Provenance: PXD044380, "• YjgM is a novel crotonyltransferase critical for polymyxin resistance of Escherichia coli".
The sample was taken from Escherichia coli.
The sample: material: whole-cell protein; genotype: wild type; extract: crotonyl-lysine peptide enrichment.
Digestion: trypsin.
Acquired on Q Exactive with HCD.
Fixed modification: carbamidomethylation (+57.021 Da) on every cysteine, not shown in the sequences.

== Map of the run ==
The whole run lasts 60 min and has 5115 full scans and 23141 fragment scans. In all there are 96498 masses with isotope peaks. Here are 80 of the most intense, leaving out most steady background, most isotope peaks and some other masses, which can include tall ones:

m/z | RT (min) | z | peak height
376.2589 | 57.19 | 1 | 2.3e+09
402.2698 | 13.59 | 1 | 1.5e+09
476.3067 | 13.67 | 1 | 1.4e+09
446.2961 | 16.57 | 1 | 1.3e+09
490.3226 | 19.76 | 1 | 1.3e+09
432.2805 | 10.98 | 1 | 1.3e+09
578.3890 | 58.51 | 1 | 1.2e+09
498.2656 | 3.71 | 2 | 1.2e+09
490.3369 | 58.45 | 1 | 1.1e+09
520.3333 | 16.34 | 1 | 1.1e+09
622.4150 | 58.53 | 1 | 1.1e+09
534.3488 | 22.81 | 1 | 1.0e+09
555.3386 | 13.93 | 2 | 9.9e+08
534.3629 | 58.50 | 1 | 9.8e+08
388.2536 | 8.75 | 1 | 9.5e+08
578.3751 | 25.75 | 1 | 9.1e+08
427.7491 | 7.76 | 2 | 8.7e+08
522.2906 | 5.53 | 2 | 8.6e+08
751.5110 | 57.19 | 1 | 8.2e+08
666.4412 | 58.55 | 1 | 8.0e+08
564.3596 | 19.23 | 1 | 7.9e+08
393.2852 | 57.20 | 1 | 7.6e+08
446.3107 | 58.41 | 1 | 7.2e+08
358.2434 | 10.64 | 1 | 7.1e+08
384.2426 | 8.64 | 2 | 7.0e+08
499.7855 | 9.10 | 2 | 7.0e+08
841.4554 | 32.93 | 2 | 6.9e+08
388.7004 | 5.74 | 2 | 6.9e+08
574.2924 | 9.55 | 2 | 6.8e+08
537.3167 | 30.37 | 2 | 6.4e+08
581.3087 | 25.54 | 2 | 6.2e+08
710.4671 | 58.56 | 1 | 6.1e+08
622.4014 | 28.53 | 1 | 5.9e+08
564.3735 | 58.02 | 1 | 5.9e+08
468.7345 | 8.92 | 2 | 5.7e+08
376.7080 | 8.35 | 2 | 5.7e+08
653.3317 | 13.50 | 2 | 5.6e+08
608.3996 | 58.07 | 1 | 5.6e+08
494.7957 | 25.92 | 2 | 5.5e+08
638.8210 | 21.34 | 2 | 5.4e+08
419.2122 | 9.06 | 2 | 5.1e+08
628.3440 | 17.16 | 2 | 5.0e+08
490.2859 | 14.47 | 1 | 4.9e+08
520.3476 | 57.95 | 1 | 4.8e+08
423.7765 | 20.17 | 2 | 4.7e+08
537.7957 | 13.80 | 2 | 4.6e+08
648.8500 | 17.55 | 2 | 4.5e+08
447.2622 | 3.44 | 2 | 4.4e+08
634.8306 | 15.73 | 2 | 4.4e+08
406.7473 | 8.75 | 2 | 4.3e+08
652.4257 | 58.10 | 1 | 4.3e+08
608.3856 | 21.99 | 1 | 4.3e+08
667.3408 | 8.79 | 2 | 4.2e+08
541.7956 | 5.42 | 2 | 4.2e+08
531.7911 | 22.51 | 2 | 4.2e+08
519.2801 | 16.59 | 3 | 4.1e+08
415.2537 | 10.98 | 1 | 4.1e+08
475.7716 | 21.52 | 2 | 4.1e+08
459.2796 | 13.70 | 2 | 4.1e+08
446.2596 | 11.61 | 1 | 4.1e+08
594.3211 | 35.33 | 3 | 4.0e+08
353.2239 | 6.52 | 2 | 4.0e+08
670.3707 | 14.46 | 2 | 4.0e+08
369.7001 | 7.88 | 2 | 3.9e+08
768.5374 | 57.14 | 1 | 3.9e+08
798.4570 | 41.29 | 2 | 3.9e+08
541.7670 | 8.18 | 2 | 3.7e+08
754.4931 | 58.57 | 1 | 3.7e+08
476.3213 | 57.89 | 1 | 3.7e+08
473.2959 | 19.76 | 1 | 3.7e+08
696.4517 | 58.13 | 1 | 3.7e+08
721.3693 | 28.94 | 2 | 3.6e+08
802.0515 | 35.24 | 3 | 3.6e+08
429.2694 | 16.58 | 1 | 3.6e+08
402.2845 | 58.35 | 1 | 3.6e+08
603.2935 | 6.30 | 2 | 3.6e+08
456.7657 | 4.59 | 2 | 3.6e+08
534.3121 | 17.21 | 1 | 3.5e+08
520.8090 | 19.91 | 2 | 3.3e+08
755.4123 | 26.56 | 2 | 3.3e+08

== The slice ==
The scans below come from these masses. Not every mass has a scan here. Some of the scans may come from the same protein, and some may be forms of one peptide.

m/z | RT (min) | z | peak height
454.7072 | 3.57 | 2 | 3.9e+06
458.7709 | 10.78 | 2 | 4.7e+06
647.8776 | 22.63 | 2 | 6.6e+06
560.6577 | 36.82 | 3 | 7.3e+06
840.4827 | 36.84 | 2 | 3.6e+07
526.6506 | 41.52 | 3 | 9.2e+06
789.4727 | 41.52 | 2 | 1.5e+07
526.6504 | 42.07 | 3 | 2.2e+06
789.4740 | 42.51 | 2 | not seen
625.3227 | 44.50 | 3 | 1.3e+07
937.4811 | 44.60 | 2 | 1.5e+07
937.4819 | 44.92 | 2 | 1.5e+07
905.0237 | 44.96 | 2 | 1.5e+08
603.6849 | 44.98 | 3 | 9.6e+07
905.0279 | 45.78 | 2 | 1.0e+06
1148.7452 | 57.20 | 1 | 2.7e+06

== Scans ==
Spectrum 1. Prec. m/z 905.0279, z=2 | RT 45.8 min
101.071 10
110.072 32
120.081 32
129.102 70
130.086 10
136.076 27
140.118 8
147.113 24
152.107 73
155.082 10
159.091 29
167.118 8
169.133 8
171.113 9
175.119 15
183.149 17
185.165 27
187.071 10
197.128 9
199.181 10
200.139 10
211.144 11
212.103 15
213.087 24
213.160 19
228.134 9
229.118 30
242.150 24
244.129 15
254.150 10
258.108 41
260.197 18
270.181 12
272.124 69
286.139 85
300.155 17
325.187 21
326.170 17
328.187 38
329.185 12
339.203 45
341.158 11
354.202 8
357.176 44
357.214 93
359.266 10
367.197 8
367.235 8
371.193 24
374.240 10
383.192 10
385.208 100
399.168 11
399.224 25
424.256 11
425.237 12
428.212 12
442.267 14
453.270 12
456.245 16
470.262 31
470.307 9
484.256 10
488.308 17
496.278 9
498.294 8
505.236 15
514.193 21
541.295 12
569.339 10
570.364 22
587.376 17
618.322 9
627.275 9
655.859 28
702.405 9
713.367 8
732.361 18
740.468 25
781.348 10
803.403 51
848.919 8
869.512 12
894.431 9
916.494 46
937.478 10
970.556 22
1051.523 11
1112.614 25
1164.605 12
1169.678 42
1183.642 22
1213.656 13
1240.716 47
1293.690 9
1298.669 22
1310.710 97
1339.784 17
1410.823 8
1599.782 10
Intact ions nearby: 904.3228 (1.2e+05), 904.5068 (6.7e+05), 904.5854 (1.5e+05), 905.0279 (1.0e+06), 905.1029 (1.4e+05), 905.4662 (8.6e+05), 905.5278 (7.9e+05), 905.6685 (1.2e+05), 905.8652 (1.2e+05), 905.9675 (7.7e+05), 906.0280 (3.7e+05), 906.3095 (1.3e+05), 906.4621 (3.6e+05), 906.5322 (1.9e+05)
Fragment annotation: 147.113 is y1 | 260.197 is y2 | 359.266 is y3 | 488.308 is y4 | 587.376 is y5 | 702.405 is y6 | 1169.678 is y10 | 1240.716 is y11 | 1339.784 is y12 | 1410.823 is y13 | 213.160 is b2 | 328.187 is b3 | 399.224 is b4 | 470.262 is b5 | 129.102 is y1-H2O | 130.086 is y1-NH3 | 185.165 is a2 | 442.267 is a5
Top candidate: VLDAAVAGK[Crotonyl]ITDVEVLK
Est. probability: 90%

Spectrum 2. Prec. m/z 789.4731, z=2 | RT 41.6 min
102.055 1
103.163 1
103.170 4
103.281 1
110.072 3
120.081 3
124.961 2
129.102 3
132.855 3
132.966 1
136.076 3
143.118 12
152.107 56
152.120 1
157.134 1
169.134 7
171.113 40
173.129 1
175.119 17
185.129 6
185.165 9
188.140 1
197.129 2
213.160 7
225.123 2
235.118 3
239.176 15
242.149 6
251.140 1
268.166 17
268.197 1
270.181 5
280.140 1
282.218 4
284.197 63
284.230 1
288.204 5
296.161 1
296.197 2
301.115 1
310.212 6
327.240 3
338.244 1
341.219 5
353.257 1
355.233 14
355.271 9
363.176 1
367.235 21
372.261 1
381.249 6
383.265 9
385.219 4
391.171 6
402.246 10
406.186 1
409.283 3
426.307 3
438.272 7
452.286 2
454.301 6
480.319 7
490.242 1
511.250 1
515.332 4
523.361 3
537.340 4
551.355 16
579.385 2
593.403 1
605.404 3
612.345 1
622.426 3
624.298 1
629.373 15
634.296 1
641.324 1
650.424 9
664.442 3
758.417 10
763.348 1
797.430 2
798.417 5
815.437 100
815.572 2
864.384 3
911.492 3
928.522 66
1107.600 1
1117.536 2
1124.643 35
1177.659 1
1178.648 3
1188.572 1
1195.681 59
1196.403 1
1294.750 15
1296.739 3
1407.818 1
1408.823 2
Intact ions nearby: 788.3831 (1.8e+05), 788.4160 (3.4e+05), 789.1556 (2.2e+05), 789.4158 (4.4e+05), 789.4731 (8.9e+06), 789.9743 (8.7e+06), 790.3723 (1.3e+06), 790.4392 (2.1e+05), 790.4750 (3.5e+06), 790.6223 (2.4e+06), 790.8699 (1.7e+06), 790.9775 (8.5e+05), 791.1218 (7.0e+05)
Fragment annotation: 175.119 is y1 | 288.204 is y2 | 402.246 is y3 | 515.332 is y4 | 629.373 is y5 | 758.417 is y6 | 815.437 is y7 | 928.522 is y8 | 1124.643 is y9 | 1195.681 is y10 | 1294.750 is y11 | 171.113 is b2 | 284.197 is b3 | 383.265 is b4 | 454.301 is b5 | 650.424 is b6 | 385.219 is y3-NH3 | 612.345 is y5-NH3 | 797.430 is y7-H2O | 798.417 is y7-NH3 | 911.492 is y8-NH3 | 1177.659 is y10-H2O | 1178.648 is y10-NH3 | 143.118 is a2 | 355.271 is a4 | 426.307 is a5 | 622.426 is a6 | 157.134 is internal AL-CO | 185.129 is internal AL | 185.165 is internal LV-CO | 213.160 is internal LV | 268.166 is internal AK[Crotonyl] | 282.218 is internal K[Crotonyl]I-CO | 301.115 is internal GEN | 310.212 is internal K[Crotonyl]I | 341.219 is internal INI | 355.233 is internal ALVA | 367.235 is internal VAK[Crotonyl] | 381.249 is internal AK[Crotonyl]I | 438.272 is internal AK[Crotonyl]IG | 480.319 is internal LVAK[Crotonyl] | 102.055 is immonium E
Top candidate: VALVAK[Crotonyl]IGENINIR
Est. probability: 99%

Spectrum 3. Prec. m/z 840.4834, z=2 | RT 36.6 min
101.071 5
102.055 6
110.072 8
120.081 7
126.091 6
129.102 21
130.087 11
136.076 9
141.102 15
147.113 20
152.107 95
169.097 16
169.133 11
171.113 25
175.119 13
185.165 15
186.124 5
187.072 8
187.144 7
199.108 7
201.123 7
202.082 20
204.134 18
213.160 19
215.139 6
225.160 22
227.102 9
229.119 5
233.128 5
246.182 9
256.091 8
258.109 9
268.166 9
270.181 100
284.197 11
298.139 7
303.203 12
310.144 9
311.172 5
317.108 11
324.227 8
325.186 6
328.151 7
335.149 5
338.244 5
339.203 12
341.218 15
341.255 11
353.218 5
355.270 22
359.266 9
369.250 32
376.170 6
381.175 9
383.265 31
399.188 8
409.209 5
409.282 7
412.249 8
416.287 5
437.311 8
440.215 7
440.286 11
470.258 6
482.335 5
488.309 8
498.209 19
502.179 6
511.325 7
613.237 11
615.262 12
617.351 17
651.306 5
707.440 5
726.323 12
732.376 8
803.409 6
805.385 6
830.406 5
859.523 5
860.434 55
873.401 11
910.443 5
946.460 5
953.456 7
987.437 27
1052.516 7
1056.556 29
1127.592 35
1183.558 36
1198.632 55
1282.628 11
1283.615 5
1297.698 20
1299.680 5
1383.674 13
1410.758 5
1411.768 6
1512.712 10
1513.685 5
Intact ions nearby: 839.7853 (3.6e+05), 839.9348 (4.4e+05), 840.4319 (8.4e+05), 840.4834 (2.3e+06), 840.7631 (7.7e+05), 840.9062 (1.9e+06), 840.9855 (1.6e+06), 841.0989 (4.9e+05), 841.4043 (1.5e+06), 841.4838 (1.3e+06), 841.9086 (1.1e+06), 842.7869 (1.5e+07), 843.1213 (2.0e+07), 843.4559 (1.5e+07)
Fragment annotation: 147.113 is y1 | 246.182 is y2 | 359.266 is y3 | 488.309 is y4 | 617.351 is y5 | 732.376 is y6 | 803.409 is y7 | 860.434 is y8 | 1056.556 is y9 | 1127.592 is y10 | 1198.632 is y11 | 1297.698 is y12 | 171.113 is b2 | 270.181 is b3 | 383.265 is b4 | 482.335 is b5 | 129.102 is y1-H2O | 130.087 is y1-NH3 | 341.255 is y3-H2O | 355.270 is a4 | 284.197 is internal LVA | 325.186 is internal AK[Crotonyl]G | 339.203 is internal AAK[Crotonyl] | 369.250 is internal GVLV | 440.215 is internal K[Crotonyl]GAD | 102.055 is immonium E
Top candidate: IGVLVAAK[Crotonyl]GADEELVK
Est. probability: 99%

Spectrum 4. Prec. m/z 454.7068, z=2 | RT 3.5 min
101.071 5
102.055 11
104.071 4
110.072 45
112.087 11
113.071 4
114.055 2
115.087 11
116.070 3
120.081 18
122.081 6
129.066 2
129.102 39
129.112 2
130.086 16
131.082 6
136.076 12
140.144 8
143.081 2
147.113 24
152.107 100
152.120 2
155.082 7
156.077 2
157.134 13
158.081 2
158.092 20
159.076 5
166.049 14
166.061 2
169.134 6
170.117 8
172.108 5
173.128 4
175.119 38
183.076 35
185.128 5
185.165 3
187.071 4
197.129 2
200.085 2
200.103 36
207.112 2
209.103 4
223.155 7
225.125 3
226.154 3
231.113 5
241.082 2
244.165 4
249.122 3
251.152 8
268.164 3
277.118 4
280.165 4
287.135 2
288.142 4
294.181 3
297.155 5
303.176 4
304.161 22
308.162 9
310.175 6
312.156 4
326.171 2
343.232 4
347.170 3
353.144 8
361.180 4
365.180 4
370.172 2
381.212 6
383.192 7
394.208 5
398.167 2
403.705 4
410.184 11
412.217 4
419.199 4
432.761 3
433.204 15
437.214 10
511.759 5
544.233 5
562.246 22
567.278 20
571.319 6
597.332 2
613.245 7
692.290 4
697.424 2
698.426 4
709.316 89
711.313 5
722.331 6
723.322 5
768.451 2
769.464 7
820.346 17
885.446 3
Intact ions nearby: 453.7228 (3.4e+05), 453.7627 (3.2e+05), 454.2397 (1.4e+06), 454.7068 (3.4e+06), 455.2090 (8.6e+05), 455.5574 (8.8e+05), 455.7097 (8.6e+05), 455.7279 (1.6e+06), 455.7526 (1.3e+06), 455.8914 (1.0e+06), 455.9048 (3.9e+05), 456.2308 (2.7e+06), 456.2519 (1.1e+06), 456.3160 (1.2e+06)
Fragment annotation: 175.119 is y1 | 304.161 is y2 | 433.204 is y3 | 562.246 is y4 | 709.316 is y5 | 200.103 is b2 | 347.170 is b3 | 158.092 is y1-NH3 | 287.135 is y2-NH3 | 544.233 is y4-H2O | 692.290 is y5-NH3 | 820.346 is y6-NH3 | 410.184 is y6-H2O 2+ | 183.076 is b2-NH3 | 172.108 is a2 | 101.071 is immonium Q | 102.055 is immonium E | 112.087 is immonium R-NH3 | 120.081 is immonium F | 129.112 is immonium R
Top candidate: AQFEEER
Est. probability: 85%

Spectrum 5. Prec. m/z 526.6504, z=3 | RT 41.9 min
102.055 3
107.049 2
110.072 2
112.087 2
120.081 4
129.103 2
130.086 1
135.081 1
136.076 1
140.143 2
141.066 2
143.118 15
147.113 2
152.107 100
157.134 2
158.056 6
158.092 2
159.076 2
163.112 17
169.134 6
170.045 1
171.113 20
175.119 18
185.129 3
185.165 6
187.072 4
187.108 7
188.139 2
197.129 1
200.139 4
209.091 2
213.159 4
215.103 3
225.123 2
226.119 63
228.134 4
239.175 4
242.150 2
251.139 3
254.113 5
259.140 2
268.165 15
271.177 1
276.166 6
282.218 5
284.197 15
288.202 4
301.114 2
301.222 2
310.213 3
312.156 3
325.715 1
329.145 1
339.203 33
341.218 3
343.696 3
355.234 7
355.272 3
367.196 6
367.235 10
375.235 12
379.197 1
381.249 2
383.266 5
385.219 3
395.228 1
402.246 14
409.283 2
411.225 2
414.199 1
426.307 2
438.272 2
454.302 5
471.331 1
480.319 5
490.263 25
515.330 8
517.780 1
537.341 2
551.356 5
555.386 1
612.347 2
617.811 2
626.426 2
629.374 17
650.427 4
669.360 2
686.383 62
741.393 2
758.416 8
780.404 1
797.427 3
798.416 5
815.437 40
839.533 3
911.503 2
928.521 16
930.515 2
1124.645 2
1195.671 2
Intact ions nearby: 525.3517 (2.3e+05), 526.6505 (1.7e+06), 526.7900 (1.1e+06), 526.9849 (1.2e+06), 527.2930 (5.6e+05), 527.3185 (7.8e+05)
Same neutral mass as scan 2, at another charge and at about the same time. Shared peaks include scan 2's y3, y4, y5, y6, y7, y8, y9 and y10.
Fragment annotation: 175.119 is y1 | 288.202 is y2 | 402.246 is y3 | 515.330 is y4 | 629.374 is y5 | 758.416 is y6 | 815.437 is y7 | 928.521 is y8 | 1124.645 is y9 | 1195.671 is y10 | 171.113 is b2 | 284.197 is b3 | 383.266 is b4 | 454.302 is b5 | 650.427 is b6 | 325.715 is b6 2+ | 158.092 is y1-NH3 | 271.177 is y2-NH3 | 385.219 is y3-NH3 | 612.347 is y5-NH3 | 741.393 is y6-NH3 | 797.427 is y7-H2O | 798.416 is y7-NH3 | 911.503 is y8-NH3 | 143.118 is a2 | 355.272 is a4 | 426.307 is a5 | 301.114 is internal GEN | 341.218 is internal INI | 355.234 is internal ALVA | 367.235 is internal VAK[Crotonyl] | 381.249 is internal AK[Crotonyl]I | 414.199 is internal IGEN | 438.272 is internal AK[Crotonyl]IG | 480.319 is internal LVAK[Crotonyl] | 102.055 is immonium E | 112.087 is immonium R-NH3
Top candidate: VALVAK[Crotonyl]IGENINIR
Est. probability: 99%

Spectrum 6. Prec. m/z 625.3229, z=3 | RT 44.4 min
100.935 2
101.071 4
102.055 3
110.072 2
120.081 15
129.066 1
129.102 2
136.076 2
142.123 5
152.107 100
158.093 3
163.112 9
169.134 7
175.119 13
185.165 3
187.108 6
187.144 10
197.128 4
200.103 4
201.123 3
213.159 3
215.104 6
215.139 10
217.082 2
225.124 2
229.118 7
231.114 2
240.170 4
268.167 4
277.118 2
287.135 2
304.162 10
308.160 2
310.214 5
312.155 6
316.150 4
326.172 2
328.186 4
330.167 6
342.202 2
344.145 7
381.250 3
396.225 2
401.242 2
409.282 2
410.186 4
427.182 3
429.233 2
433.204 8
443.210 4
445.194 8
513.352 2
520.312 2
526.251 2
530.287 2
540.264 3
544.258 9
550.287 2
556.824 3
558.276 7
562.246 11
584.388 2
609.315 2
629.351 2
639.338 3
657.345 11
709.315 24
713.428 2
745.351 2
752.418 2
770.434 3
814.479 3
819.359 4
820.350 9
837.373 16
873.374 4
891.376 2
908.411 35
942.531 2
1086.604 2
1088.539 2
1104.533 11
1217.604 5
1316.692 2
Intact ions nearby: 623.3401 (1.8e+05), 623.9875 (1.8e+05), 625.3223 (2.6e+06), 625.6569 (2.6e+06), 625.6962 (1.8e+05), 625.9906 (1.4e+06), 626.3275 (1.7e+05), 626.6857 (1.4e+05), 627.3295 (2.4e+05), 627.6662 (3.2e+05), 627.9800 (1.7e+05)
Relative to scan 4, this peptide measures about 965.55 Da heavier. Shared peaks include scan 4's y1, y2, y3, y4 and y5.
Fragment annotation: 175.119 is y1 | 304.162 is y2 | 433.204 is y3 | 562.246 is y4 | 709.315 is y5 | 837.373 is y6 | 908.411 is y7 | 1104.533 is y8 | 609.315 is y9 2+ | 1316.692 is y10 | 215.139 is b2 | 330.167 is b3 | 429.233 is b4 | 558.276 is b5 | 657.345 is b6 | 770.434 is b7 | 158.093 is y1-NH3 | 287.135 is y2-NH3 | 819.359 is y6-H2O | 820.350 is y6-NH3 | 410.186 is y6-H2O 2+ | 891.376 is y7-NH3 | 544.258 is y8-NH3 2+ | 197.128 is b2-H2O | 312.155 is b3-H2O | 540.264 is b5-H2O | 639.338 is b6-H2O | 752.418 is b7-H2O | 187.144 is a2 | 401.242 is a4 | 629.351 is a6 | 185.165 is internal VL-CO | 187.108 is internal DV-CO | 200.103 is internal AQ | 201.123 is internal VE-CO | 213.159 is internal VL | 215.104 is internal DV | 217.082 is internal TD | 229.118 is internal VE | 240.170 is internal K[Crotonyl]A-CO | 268.167 is internal K[Crotonyl]A | 277.118 is internal FE | 310.214 is internal LK[Crotonyl] | 316.150 is internal TDV | 328.186 is internal VEV | 342.202 is internal EVL | 344.145 is internal DVE | 381.250 is internal LK[Crotonyl]A | 396.225 is internal K[Crotonyl]AQ | 409.282 is internal VLK[Crotonyl] | 445.194 is internal TDVE | 101.071 is immonium Q | 102.055 is immonium E | 120.081 is immonium F
Top candidate: ITDVEVLK[Crotonyl]AQFEEER
Est. probability: 99%

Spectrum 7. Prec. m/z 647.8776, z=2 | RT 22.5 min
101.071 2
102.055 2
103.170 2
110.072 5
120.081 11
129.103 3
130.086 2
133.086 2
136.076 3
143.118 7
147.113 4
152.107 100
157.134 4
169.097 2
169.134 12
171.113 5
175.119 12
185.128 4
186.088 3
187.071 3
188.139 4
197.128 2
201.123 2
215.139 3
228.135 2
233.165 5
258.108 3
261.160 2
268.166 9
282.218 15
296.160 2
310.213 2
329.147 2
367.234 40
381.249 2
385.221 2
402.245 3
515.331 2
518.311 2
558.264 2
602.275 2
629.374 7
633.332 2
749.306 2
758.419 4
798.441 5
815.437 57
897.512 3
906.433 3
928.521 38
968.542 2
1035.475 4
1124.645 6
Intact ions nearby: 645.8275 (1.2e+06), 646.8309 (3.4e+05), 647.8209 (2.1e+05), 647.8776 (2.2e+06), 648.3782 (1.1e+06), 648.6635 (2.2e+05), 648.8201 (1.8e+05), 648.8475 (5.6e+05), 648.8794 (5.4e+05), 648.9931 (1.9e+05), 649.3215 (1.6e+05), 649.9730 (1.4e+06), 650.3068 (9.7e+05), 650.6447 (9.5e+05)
Relative to scan 5, the neutral mass is about 283.19 Da lighter. Shared peaks include scan 5's y1, y3, y4, y5, y6, y7, y8 and y9. Moved by the same mass: that scan's b6 to 367.234 (b3 here).
Fragment annotation: 175.119 is y1 | 402.245 is y3 | 515.331 is y4 | 629.374 is y5 | 758.419 is y6 | 815.437 is y7 | 928.521 is y8 | 1124.645 is y9 | 171.113 is b2 | 367.234 is b3 | 385.221 is y3-NH3 | 143.118 is a2 | 187.071 is internal GE | 228.135 is internal NI | 268.166 is internal AK[Crotonyl] | 282.218 is internal K[Crotonyl]I-CO | 310.213 is internal K[Crotonyl]I | 381.249 is internal AK[Crotonyl]I | 102.055 is immonium E
Top candidate: VAK[Crotonyl]IGENINIR
Est. probability: 90%

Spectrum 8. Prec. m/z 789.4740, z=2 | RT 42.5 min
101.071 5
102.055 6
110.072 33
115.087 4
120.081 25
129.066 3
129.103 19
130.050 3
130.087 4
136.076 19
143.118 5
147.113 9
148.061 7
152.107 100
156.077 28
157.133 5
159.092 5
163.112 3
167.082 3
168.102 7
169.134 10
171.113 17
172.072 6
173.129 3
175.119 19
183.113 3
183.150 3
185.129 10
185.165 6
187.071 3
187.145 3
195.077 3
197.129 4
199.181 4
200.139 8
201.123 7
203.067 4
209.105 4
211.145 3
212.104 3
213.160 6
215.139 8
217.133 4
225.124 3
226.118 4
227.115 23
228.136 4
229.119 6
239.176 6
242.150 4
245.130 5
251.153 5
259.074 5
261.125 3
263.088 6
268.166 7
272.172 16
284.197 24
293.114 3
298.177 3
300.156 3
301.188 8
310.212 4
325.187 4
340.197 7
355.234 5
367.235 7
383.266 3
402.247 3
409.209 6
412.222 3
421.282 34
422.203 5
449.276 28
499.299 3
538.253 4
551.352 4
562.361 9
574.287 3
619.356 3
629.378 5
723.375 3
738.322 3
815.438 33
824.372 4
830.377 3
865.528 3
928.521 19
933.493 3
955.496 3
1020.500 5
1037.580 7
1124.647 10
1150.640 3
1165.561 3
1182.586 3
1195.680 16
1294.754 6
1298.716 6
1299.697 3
The same precursor as scan 2. The peaks in common include scan 2's y1, y3, y5, y7, y8, y9, y10 and y11.
Fragment annotation: 175.119 is y1 | 402.247 is y3 | 629.378 is y5 | 815.438 is y7 | 928.521 is y8 | 1124.647 is y9 | 1195.680 is y10 | 1294.754 is y11 | 171.113 is b2 | 284.197 is b3 | 383.266 is b4 | 143.118 is a2 | 102.055 is immonium E
Top candidate: VALVAK[Crotonyl]IGENINIR
Est. probability: 99%

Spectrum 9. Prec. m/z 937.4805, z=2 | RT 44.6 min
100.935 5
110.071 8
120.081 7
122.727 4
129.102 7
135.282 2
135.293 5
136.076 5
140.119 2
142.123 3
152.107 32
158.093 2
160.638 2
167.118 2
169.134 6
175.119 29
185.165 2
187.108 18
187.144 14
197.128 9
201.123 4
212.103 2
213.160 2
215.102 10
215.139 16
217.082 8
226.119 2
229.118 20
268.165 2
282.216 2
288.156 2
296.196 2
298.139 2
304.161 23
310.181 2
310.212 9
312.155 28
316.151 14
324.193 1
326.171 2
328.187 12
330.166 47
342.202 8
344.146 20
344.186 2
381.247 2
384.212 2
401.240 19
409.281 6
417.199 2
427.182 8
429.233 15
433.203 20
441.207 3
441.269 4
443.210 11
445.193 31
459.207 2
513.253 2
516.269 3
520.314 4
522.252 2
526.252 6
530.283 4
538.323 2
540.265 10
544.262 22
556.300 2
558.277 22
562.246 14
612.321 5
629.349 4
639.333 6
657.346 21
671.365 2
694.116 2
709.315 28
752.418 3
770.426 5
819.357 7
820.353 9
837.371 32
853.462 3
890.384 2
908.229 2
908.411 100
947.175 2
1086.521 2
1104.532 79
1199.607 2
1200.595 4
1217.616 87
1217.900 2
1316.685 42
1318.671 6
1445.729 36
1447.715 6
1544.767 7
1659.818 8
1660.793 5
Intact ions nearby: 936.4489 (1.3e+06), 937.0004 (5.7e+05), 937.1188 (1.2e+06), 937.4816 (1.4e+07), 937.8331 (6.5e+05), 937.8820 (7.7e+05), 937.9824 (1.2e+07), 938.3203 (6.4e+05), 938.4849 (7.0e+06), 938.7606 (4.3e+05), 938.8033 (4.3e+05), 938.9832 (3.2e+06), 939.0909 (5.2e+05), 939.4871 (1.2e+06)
The same neutral mass as scan 6, in a different charge state and at about the same time. The peaks in common include that scan's y2, y3, y4, y5, y6, y7, y8 and y10.
Fragment annotation: 175.119 is y1 | 304.161 is y2 | 433.203 is y3 | 562.246 is y4 | 709.315 is y5 | 837.371 is y6 | 908.411 is y7 | 1104.532 is y8 | 1217.616 is y9 | 1316.685 is y10 | 1445.729 is y11 | 1659.818 is y13 | 215.139 is b2 | 330.166 is b3 | 429.233 is b4 | 558.277 is b5 | 657.346 is b6 | 770.426 is b7 | 158.093 is y1-NH3 | 819.357 is y6-H2O | 820.353 is y6-NH3 | 1086.521 is y8-H2O | 1199.607 is y9-H2O | 1200.595 is y9-NH3 | 197.128 is b2-H2O | 312.155 is b3-H2O | 540.265 is b5-H2O | 639.333 is b6-H2O | 752.418 is b7-H2O | 187.144 is a2 | 401.240 is a4 | 530.283 is a5 | 629.349 is a6 | 185.165 is internal VL-CO | 187.108 is internal DV-CO | 201.123 is internal VE-CO | 213.160 is internal VL | 215.102 is internal DV | 217.082 is internal TD | 229.118 is internal VE | 268.165 is internal K[Crotonyl]A | 282.216 is internal LK[Crotonyl]-CO | 298.139 is internal TDV-H2O | 310.212 is internal LK[Crotonyl] | 316.151 is internal TDV | 324.193 is internal EVL-H2O | 328.187 is internal VEV | 342.202 is internal EVL | 344.146 is internal DVE | 381.247 is internal LK[Crotonyl]A | 409.281 is internal VLK[Crotonyl] | 441.269 is internal VEVL | 445.193 is internal TDVE | 538.323 is internal EVLK[Crotonyl] | 120.081 is immonium F
Top candidate: ITDVEVLK[Crotonyl]AQFEEER
Est. probability: 99%

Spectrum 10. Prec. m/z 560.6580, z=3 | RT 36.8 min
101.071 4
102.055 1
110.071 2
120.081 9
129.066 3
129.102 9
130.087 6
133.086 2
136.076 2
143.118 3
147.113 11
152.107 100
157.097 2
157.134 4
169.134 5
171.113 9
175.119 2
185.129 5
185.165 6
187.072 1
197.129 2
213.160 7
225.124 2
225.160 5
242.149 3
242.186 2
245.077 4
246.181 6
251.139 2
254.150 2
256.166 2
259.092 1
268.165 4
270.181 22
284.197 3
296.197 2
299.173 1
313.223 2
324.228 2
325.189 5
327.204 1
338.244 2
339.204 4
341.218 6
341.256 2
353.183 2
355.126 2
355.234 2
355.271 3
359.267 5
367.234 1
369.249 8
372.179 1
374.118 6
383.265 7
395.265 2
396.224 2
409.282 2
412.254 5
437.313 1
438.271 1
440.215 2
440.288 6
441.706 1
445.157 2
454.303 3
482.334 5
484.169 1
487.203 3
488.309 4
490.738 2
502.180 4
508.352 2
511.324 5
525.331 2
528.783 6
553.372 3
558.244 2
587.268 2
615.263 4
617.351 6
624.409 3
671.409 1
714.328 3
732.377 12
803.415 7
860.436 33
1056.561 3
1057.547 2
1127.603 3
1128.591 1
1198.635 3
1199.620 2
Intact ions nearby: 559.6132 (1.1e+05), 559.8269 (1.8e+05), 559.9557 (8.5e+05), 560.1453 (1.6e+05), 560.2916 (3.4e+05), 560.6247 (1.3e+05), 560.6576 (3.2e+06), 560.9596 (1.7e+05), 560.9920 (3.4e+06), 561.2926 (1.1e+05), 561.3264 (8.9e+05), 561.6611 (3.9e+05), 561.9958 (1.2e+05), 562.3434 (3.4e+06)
Same neutral mass as scan 3, at another charge and at about the same time. The peaks in common include that scan's y4, y5, y6, y7, y8, y9, y10 and y11.
Fragment annotation: 147.113 is y1 | 246.181 is y2 | 359.267 is y3 | 488.309 is y4 | 617.351 is y5 | 732.377 is y6 | 803.415 is y7 | 860.436 is y8 | 1056.561 is y9 | 528.783 is y9 2+ | 1127.603 is y10 | 1198.635 is y11 | 171.113 is b2 | 270.181 is b3 | 383.265 is b4 | 482.334 is b5 | 553.372 is b6 | 624.409 is b7 | 129.102 is y1-H2O | 130.087 is y1-NH3 | 341.256 is y3-H2O | 143.118 is a2 | 242.186 is a3 | 355.271 is a4 | 242.149 is internal VAA | 284.197 is internal LVA | 325.189 is internal AK[Crotonyl]G | 339.204 is internal AAK[Crotonyl] | 355.234 is internal LVAA | 369.249 is internal GVLV | 372.179 is internal EEL | 374.118 is internal DEE | 396.224 is internal AAK[Crotonyl]G | 438.271 is internal VAAK[Crotonyl] | 440.215 is internal K[Crotonyl]GAD | 445.157 is internal ADEE | 487.203 is internal DEEL | 102.055 is immonium E
Top candidate: IGVLVAAK[Crotonyl]GADEELVK
Est. probability: 99%

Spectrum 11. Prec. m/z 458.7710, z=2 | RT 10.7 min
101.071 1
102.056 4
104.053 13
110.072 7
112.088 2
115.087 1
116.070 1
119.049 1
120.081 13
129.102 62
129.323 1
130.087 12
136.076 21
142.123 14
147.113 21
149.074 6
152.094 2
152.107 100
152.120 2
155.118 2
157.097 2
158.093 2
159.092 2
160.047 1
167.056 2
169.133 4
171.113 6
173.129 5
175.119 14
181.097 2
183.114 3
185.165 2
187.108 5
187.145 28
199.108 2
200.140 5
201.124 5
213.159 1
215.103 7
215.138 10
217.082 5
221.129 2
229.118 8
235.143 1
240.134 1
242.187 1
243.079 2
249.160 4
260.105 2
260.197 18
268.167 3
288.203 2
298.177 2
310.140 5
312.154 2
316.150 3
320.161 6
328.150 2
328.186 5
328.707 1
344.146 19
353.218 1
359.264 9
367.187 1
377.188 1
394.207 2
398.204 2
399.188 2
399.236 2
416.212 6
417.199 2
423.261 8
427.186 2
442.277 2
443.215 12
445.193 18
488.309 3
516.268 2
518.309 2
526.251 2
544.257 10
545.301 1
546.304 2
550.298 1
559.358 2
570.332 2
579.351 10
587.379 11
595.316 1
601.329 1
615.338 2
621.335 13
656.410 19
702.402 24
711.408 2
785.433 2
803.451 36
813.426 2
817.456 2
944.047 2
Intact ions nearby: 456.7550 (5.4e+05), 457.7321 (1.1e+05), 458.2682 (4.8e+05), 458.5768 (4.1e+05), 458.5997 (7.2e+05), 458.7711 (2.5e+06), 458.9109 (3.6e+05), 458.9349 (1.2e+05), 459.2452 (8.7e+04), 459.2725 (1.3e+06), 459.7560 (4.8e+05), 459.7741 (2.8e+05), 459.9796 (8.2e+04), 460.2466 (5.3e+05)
Compared with scan 1, this peptide measures about 892.51 Da lighter. Recurring here: that scan's y1, y2, y3, y4, y5 and y6.
Fragment annotation: 147.113 is y1 | 260.197 is y2 | 359.264 is y3 | 488.309 is y4 | 587.379 is y5 | 702.402 is y6 | 803.451 is y7 | 215.138 is b2 | 129.102 is y1-H2O | 130.087 is y1-NH3 | 242.187 is y2-H2O | 785.433 is y7-H2O | 312.154 is b3-H2O | 187.145 is a2 | 316.150 is internal TDV | 328.186 is internal VEV | 344.146 is internal DVE | 443.215 is internal DVEV | 445.193 is internal TDVE | 102.056 is immonium E
Top candidate: ITDVEVLK
Est. probability: 99%

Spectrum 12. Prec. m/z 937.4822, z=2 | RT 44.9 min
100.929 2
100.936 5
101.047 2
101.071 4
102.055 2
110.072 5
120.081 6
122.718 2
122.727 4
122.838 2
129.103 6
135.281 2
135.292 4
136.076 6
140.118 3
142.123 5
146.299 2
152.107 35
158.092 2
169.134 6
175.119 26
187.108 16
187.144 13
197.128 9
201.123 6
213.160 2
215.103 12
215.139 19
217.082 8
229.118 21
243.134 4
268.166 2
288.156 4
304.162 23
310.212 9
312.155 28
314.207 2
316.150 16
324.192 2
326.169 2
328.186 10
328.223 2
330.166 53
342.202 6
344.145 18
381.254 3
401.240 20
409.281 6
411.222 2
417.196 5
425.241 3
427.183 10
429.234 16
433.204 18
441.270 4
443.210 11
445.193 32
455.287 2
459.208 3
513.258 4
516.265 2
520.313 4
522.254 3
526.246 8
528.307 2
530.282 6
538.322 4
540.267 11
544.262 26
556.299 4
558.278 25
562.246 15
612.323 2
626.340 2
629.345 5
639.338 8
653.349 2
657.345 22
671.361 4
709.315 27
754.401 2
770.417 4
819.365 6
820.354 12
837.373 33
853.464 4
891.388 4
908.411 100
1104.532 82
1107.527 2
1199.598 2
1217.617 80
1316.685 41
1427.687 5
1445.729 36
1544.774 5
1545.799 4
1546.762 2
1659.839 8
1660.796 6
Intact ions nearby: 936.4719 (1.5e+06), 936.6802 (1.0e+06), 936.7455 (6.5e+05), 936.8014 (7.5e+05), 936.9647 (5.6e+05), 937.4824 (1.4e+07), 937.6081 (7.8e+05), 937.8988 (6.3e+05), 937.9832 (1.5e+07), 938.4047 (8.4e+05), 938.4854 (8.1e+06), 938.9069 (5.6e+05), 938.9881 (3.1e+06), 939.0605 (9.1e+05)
Same neutral mass as scan 6, in a different charge state. Shared peaks include scan 6's y2, y3, y4, y5, y6, y7, y8 and y10.
Fragment annotation: 175.119 is y1 | 304.162 is y2 | 433.204 is y3 | 562.246 is y4 | 709.315 is y5 | 837.373 is y6 | 908.411 is y7 | 1104.532 is y8 | 1217.617 is y9 | 1316.685 is y10 | 1445.729 is y11 | 215.139 is b2 | 330.166 is b3 | 429.234 is b4 | 558.278 is b5 | 657.345 is b6 | 158.092 is y1-NH3 | 819.365 is y6-H2O | 820.354 is y6-NH3 | 891.388 is y7-NH3 | 544.262 is y8-NH3 2+ | 1199.598 is y9-H2O | 197.128 is b2-H2O | 312.155 is b3-H2O | 411.222 is b4-H2O | 540.267 is b5-H2O | 639.338 is b6-H2O | 187.144 is a2 | 401.240 is a4 | 530.282 is a5 | 187.108 is internal DV-CO | 201.123 is internal VE-CO | 213.160 is internal VL | 215.103 is internal DV | 217.082 is internal TD | 229.118 is internal VE | 268.166 is internal K[Crotonyl]A | 310.212 is internal LK[Crotonyl] | 316.150 is internal TDV | 324.192 is internal EVL-H2O | 328.186 is internal VEV | 342.202 is internal EVL | 344.145 is internal DVE | 409.281 is internal VLK[Crotonyl] | 441.270 is internal VEVL | 445.193 is internal TDVE | 538.322 is internal EVLK[Crotonyl] | 101.071 is immonium Q | 102.055 is immonium E | 120.081 is immonium F
Top candidate: ITDVEVLK[Crotonyl]AQFEEER
Est. probability: 99%

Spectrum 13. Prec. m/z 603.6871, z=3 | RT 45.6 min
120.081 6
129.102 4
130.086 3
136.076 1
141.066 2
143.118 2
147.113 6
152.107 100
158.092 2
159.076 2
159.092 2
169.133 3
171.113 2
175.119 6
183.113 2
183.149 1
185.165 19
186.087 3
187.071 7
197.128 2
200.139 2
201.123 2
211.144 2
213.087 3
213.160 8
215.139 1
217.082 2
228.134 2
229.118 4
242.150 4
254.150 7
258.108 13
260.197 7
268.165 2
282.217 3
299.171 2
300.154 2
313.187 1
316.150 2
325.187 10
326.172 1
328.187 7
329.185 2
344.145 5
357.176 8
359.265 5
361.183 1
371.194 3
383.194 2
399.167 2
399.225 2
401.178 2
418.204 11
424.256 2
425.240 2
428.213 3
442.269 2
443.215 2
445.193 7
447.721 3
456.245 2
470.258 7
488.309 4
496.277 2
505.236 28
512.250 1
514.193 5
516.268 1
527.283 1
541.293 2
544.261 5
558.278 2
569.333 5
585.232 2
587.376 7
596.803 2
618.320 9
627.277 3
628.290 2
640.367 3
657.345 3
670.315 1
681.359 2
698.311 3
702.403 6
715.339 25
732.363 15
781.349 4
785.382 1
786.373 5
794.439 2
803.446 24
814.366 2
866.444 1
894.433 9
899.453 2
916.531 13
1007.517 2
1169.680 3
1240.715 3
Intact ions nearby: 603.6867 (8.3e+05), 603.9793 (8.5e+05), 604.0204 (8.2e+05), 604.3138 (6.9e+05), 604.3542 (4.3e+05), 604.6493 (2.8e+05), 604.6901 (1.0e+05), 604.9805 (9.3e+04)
Same neutral mass as scan 1, in a different charge state and at about the same time. The peaks in common include scan 1's y1, y2, y3, y4, y5, y6, y10 and y11.
Fragment annotation: 147.113 is y1 | 260.197 is y2 | 359.265 is y3 | 488.309 is y4 | 587.376 is y5 | 702.403 is y6 | 803.446 is y7 | 916.531 is y8 | 1169.680 is y10 | 1240.715 is y11 | 213.160 is b2 | 328.187 is b3 | 399.225 is b4 | 470.258 is b5 | 569.333 is b6 | 640.367 is b7 | 129.102 is y1-H2O | 130.086 is y1-NH3 | 185.165 is a2 | 442.269 is a5 | 228.134 is internal VAG | 242.150 is internal AAV | 258.108 is internal DAA | 299.171 is internal AVAG | 300.154 is internal LDA | 313.187 is internal AAVA | 316.150 is internal TDV | 325.187 is internal AGK[Crotonyl] | 344.145 is internal DVE | 357.176 is internal DAAV | 371.194 is internal LDAA | 424.256 is internal VAGK[Crotonyl] | 443.215 is internal DVEV | 445.193 is internal TDVE
Top candidate: VLDAAVAGK[Crotonyl]ITDVEVLK
Est. probability: 90%

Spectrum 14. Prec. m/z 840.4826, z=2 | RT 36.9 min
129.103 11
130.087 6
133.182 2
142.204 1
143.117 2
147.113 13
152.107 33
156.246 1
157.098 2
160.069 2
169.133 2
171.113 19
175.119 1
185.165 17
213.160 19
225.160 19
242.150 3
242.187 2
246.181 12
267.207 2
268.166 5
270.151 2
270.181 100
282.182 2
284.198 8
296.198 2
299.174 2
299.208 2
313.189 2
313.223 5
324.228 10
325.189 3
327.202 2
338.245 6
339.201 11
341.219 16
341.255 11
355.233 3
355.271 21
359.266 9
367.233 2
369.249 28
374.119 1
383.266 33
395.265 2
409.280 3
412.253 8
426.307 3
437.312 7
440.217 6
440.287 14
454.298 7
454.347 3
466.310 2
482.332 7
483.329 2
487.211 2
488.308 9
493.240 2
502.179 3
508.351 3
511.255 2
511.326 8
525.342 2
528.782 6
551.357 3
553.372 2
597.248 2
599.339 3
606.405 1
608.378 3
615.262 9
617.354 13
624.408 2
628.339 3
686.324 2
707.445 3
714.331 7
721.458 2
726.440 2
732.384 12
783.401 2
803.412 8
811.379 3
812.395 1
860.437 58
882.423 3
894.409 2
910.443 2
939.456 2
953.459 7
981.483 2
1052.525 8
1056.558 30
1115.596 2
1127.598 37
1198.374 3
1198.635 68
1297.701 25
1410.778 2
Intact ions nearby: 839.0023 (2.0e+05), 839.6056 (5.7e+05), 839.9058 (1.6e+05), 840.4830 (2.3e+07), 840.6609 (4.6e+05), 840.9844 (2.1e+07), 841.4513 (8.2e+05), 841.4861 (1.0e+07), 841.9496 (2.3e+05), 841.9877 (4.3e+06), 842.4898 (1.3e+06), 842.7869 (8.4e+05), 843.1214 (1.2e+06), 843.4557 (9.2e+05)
Same neutral mass as scan 10, in a different charge state and at about the same time. Shared peaks include that scan's y5, y6, y7, y8, y9, y9 2+, y10 and y11.
Fragment annotation: 147.113 is y1 | 246.181 is y2 | 359.266 is y3 | 488.308 is y4 | 617.354 is y5 | 732.384 is y6 | 803.412 is y7 | 860.437 is y8 | 1056.558 is y9 | 528.782 is y9 2+ | 1127.598 is y10 | 1198.635 is y11 | 1297.701 is y12 | 1410.778 is y13 | 171.113 is b2 | 270.181 is b3 | 383.266 is b4 | 482.332 is b5 | 553.372 is b6 | 624.408 is b7 | 129.103 is y1-H2O | 130.087 is y1-NH3 | 341.255 is y3-H2O | 599.339 is y5-H2O | 143.117 is a2 | 242.187 is a3 | 355.271 is a4 | 157.098 is internal GV | 185.165 is internal VL-CO | 213.160 is internal VL | 242.150 is internal VAA | 268.166 is internal AK[Crotonyl] | 284.198 is internal LVA | 325.189 is internal AK[Crotonyl]G | 339.201 is internal AAK[Crotonyl] | 355.233 is internal LVAA | 369.249 is internal GVLV | 374.119 is internal DEE | 440.217 is internal K[Crotonyl]GAD
Top candidate: IGVLVAAK[Crotonyl]GADEELVK
Est. probability: 99%

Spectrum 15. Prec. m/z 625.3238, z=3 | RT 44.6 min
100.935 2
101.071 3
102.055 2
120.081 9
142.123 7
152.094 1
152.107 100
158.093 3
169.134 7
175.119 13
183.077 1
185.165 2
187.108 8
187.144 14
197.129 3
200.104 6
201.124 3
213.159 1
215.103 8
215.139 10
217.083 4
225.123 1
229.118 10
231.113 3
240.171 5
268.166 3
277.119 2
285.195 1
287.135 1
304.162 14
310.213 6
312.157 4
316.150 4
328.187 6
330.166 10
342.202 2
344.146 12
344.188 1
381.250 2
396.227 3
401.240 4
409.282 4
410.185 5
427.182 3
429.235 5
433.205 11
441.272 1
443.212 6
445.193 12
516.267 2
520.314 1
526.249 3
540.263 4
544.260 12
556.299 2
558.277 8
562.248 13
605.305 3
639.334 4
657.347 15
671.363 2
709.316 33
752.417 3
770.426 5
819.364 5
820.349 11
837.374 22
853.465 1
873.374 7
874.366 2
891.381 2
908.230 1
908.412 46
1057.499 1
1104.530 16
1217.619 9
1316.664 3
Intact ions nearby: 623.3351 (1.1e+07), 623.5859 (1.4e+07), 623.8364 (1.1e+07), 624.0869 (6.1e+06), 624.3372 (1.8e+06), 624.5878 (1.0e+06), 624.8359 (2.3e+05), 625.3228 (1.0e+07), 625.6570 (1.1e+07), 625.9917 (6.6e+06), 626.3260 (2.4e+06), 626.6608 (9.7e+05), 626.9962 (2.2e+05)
The same neutral mass as scan 12, at another charge and at about the same time. Recurring here: scan 12's y2, y3, y4, y5, y6, y7, y8 and y9.
Fragment annotation: 175.119 is y1 | 304.162 is y2 | 433.205 is y3 | 562.248 is y4 | 709.316 is y5 | 837.374 is y6 | 908.412 is y7 | 1104.530 is y8 | 1217.619 is y9 | 215.139 is b2 | 330.166 is b3 | 429.235 is b4 | 558.277 is b5 | 657.347 is b6 | 770.426 is b7 | 158.093 is y1-NH3 | 287.135 is y2-NH3 | 819.364 is y6-H2O | 820.349 is y6-NH3 | 410.185 is y6-H2O 2+ | 891.381 is y7-NH3 | 544.260 is y8-NH3 2+ | 197.129 is b2-H2O | 312.157 is b3-H2O | 540.263 is b5-H2O | 639.334 is b6-H2O | 752.417 is b7-H2O | 187.144 is a2 | 401.240 is a4 | 185.165 is internal VL-CO | 187.108 is internal DV-CO | 200.104 is internal AQ | 201.124 is internal VE-CO | 213.159 is internal VL | 215.103 is internal DV | 217.083 is internal TD | 229.118 is internal VE | 240.171 is internal K[Crotonyl]A-CO | 268.166 is internal K[Crotonyl]A | 277.119 is internal FE | 310.213 is internal LK[Crotonyl] | 316.150 is internal TDV | 328.187 is internal VEV | 342.202 is internal EVL | 344.146 is internal DVE | 381.250 is internal LK[Crotonyl]A | 396.227 is internal K[Crotonyl]AQ | 409.282 is internal VLK[Crotonyl] | 441.272 is internal VEVL | 443.212 is internal DVEV | 445.193 is internal TDVE | 101.071 is immonium Q | 102.055 is immonium E | 120.081 is immonium F
Top candidate: ITDVEVLK[Crotonyl]AQFEEER
Est. probability: 99%

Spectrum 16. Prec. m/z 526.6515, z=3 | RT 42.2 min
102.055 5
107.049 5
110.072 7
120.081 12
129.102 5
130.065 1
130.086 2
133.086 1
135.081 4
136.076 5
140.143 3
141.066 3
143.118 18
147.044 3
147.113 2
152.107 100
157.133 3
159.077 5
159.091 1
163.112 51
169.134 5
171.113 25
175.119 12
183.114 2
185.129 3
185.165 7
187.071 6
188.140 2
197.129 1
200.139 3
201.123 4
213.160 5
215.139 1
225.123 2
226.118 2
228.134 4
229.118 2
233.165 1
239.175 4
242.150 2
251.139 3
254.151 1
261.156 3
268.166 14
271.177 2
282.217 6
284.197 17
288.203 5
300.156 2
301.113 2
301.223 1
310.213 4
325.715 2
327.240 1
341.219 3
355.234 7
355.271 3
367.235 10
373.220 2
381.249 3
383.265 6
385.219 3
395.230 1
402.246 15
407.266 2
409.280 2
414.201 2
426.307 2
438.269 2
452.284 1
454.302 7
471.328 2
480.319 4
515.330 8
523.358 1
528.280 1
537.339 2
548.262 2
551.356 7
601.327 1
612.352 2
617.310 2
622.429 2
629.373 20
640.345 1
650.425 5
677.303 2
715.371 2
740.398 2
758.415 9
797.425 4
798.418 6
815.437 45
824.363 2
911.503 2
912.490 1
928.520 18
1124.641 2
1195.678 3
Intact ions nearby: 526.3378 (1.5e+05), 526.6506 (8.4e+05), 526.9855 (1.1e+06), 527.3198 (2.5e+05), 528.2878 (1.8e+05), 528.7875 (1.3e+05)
Same neutral mass as scan 8, in a different charge state and at about the same time. Shared peaks include that scan's b4, y1, y3, y5, y7, y8, y9 and y10.
Fragment annotation: 175.119 is y1 | 288.203 is y2 | 402.246 is y3 | 515.330 is y4 | 629.373 is y5 | 758.415 is y6 | 815.437 is y7 | 928.520 is y8 | 1124.641 is y9 | 1195.678 is y10 | 171.113 is b2 | 284.197 is b3 | 383.265 is b4 | 454.302 is b5 | 650.425 is b6 | 325.715 is b6 2+ | 271.177 is y2-NH3 | 385.219 is y3-NH3 | 612.352 is y5-NH3 | 740.398 is y6-H2O | 797.425 is y7-H2O | 798.418 is y7-NH3 | 911.503 is y8-NH3 | 143.118 is a2 | 355.271 is a4 | 426.307 is a5 | 622.429 is a6 | 300.156 is internal IGE | 301.113 is internal GEN | 341.219 is internal INI | 355.234 is internal ALVA | 367.235 is internal VAK[Crotonyl] | 381.249 is internal AK[Crotonyl]I | 414.201 is internal IGEN | 438.269 is internal AK[Crotonyl]IG | 480.319 is internal LVAK[Crotonyl] | 102.055 is immonium E
Top candidate: VALVAK[Crotonyl]IGENINIR
Est. probability: 99%

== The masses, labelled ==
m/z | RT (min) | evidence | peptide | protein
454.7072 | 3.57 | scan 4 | AQFEEER | tsf
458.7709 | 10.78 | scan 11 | ITDVEVLK | tsf
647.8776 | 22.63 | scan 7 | VAK[Crotonyl]IGENINIR | tsf
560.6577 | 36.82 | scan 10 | IGVLVAAK[Crotonyl]GADEELVK | tsf
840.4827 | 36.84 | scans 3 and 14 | IGVLVAAK[Crotonyl]GADEELVK | tsf
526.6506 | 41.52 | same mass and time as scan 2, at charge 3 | VALVAK[Crotonyl]IGENINIR | tsf
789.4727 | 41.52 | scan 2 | VALVAK[Crotonyl]IGENINIR | tsf
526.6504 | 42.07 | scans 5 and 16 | VALVAK[Crotonyl]IGENINIR | tsf
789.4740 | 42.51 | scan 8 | VALVAK[Crotonyl]IGENINIR | tsf
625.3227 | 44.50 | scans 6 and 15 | ITDVEVLK[Crotonyl]AQFEEER | tsf
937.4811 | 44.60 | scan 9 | ITDVEVLK[Crotonyl]AQFEEER | tsf
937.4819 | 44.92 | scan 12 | ITDVEVLK[Crotonyl]AQFEEER | tsf
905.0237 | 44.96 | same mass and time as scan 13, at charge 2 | VLDAAVAGK[Crotonyl]ITDVEVLK | tsf
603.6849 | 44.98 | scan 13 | VLDAAVAGK[Crotonyl]ITDVEVLK | tsf
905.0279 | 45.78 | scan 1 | VLDAAVAGK[Crotonyl]ITDVEVLK | tsf
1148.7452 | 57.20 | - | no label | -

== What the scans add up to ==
- Scans 1, 2, 3, 4, 5, 6, 7, 8, 9, 10, 11, 12, 13, 14, 15 and 16: 7 peptides of Elongation factor Ts (tsf, P0A6P3). These scans cover residues 96-133 and 152-167 of its 283 residues.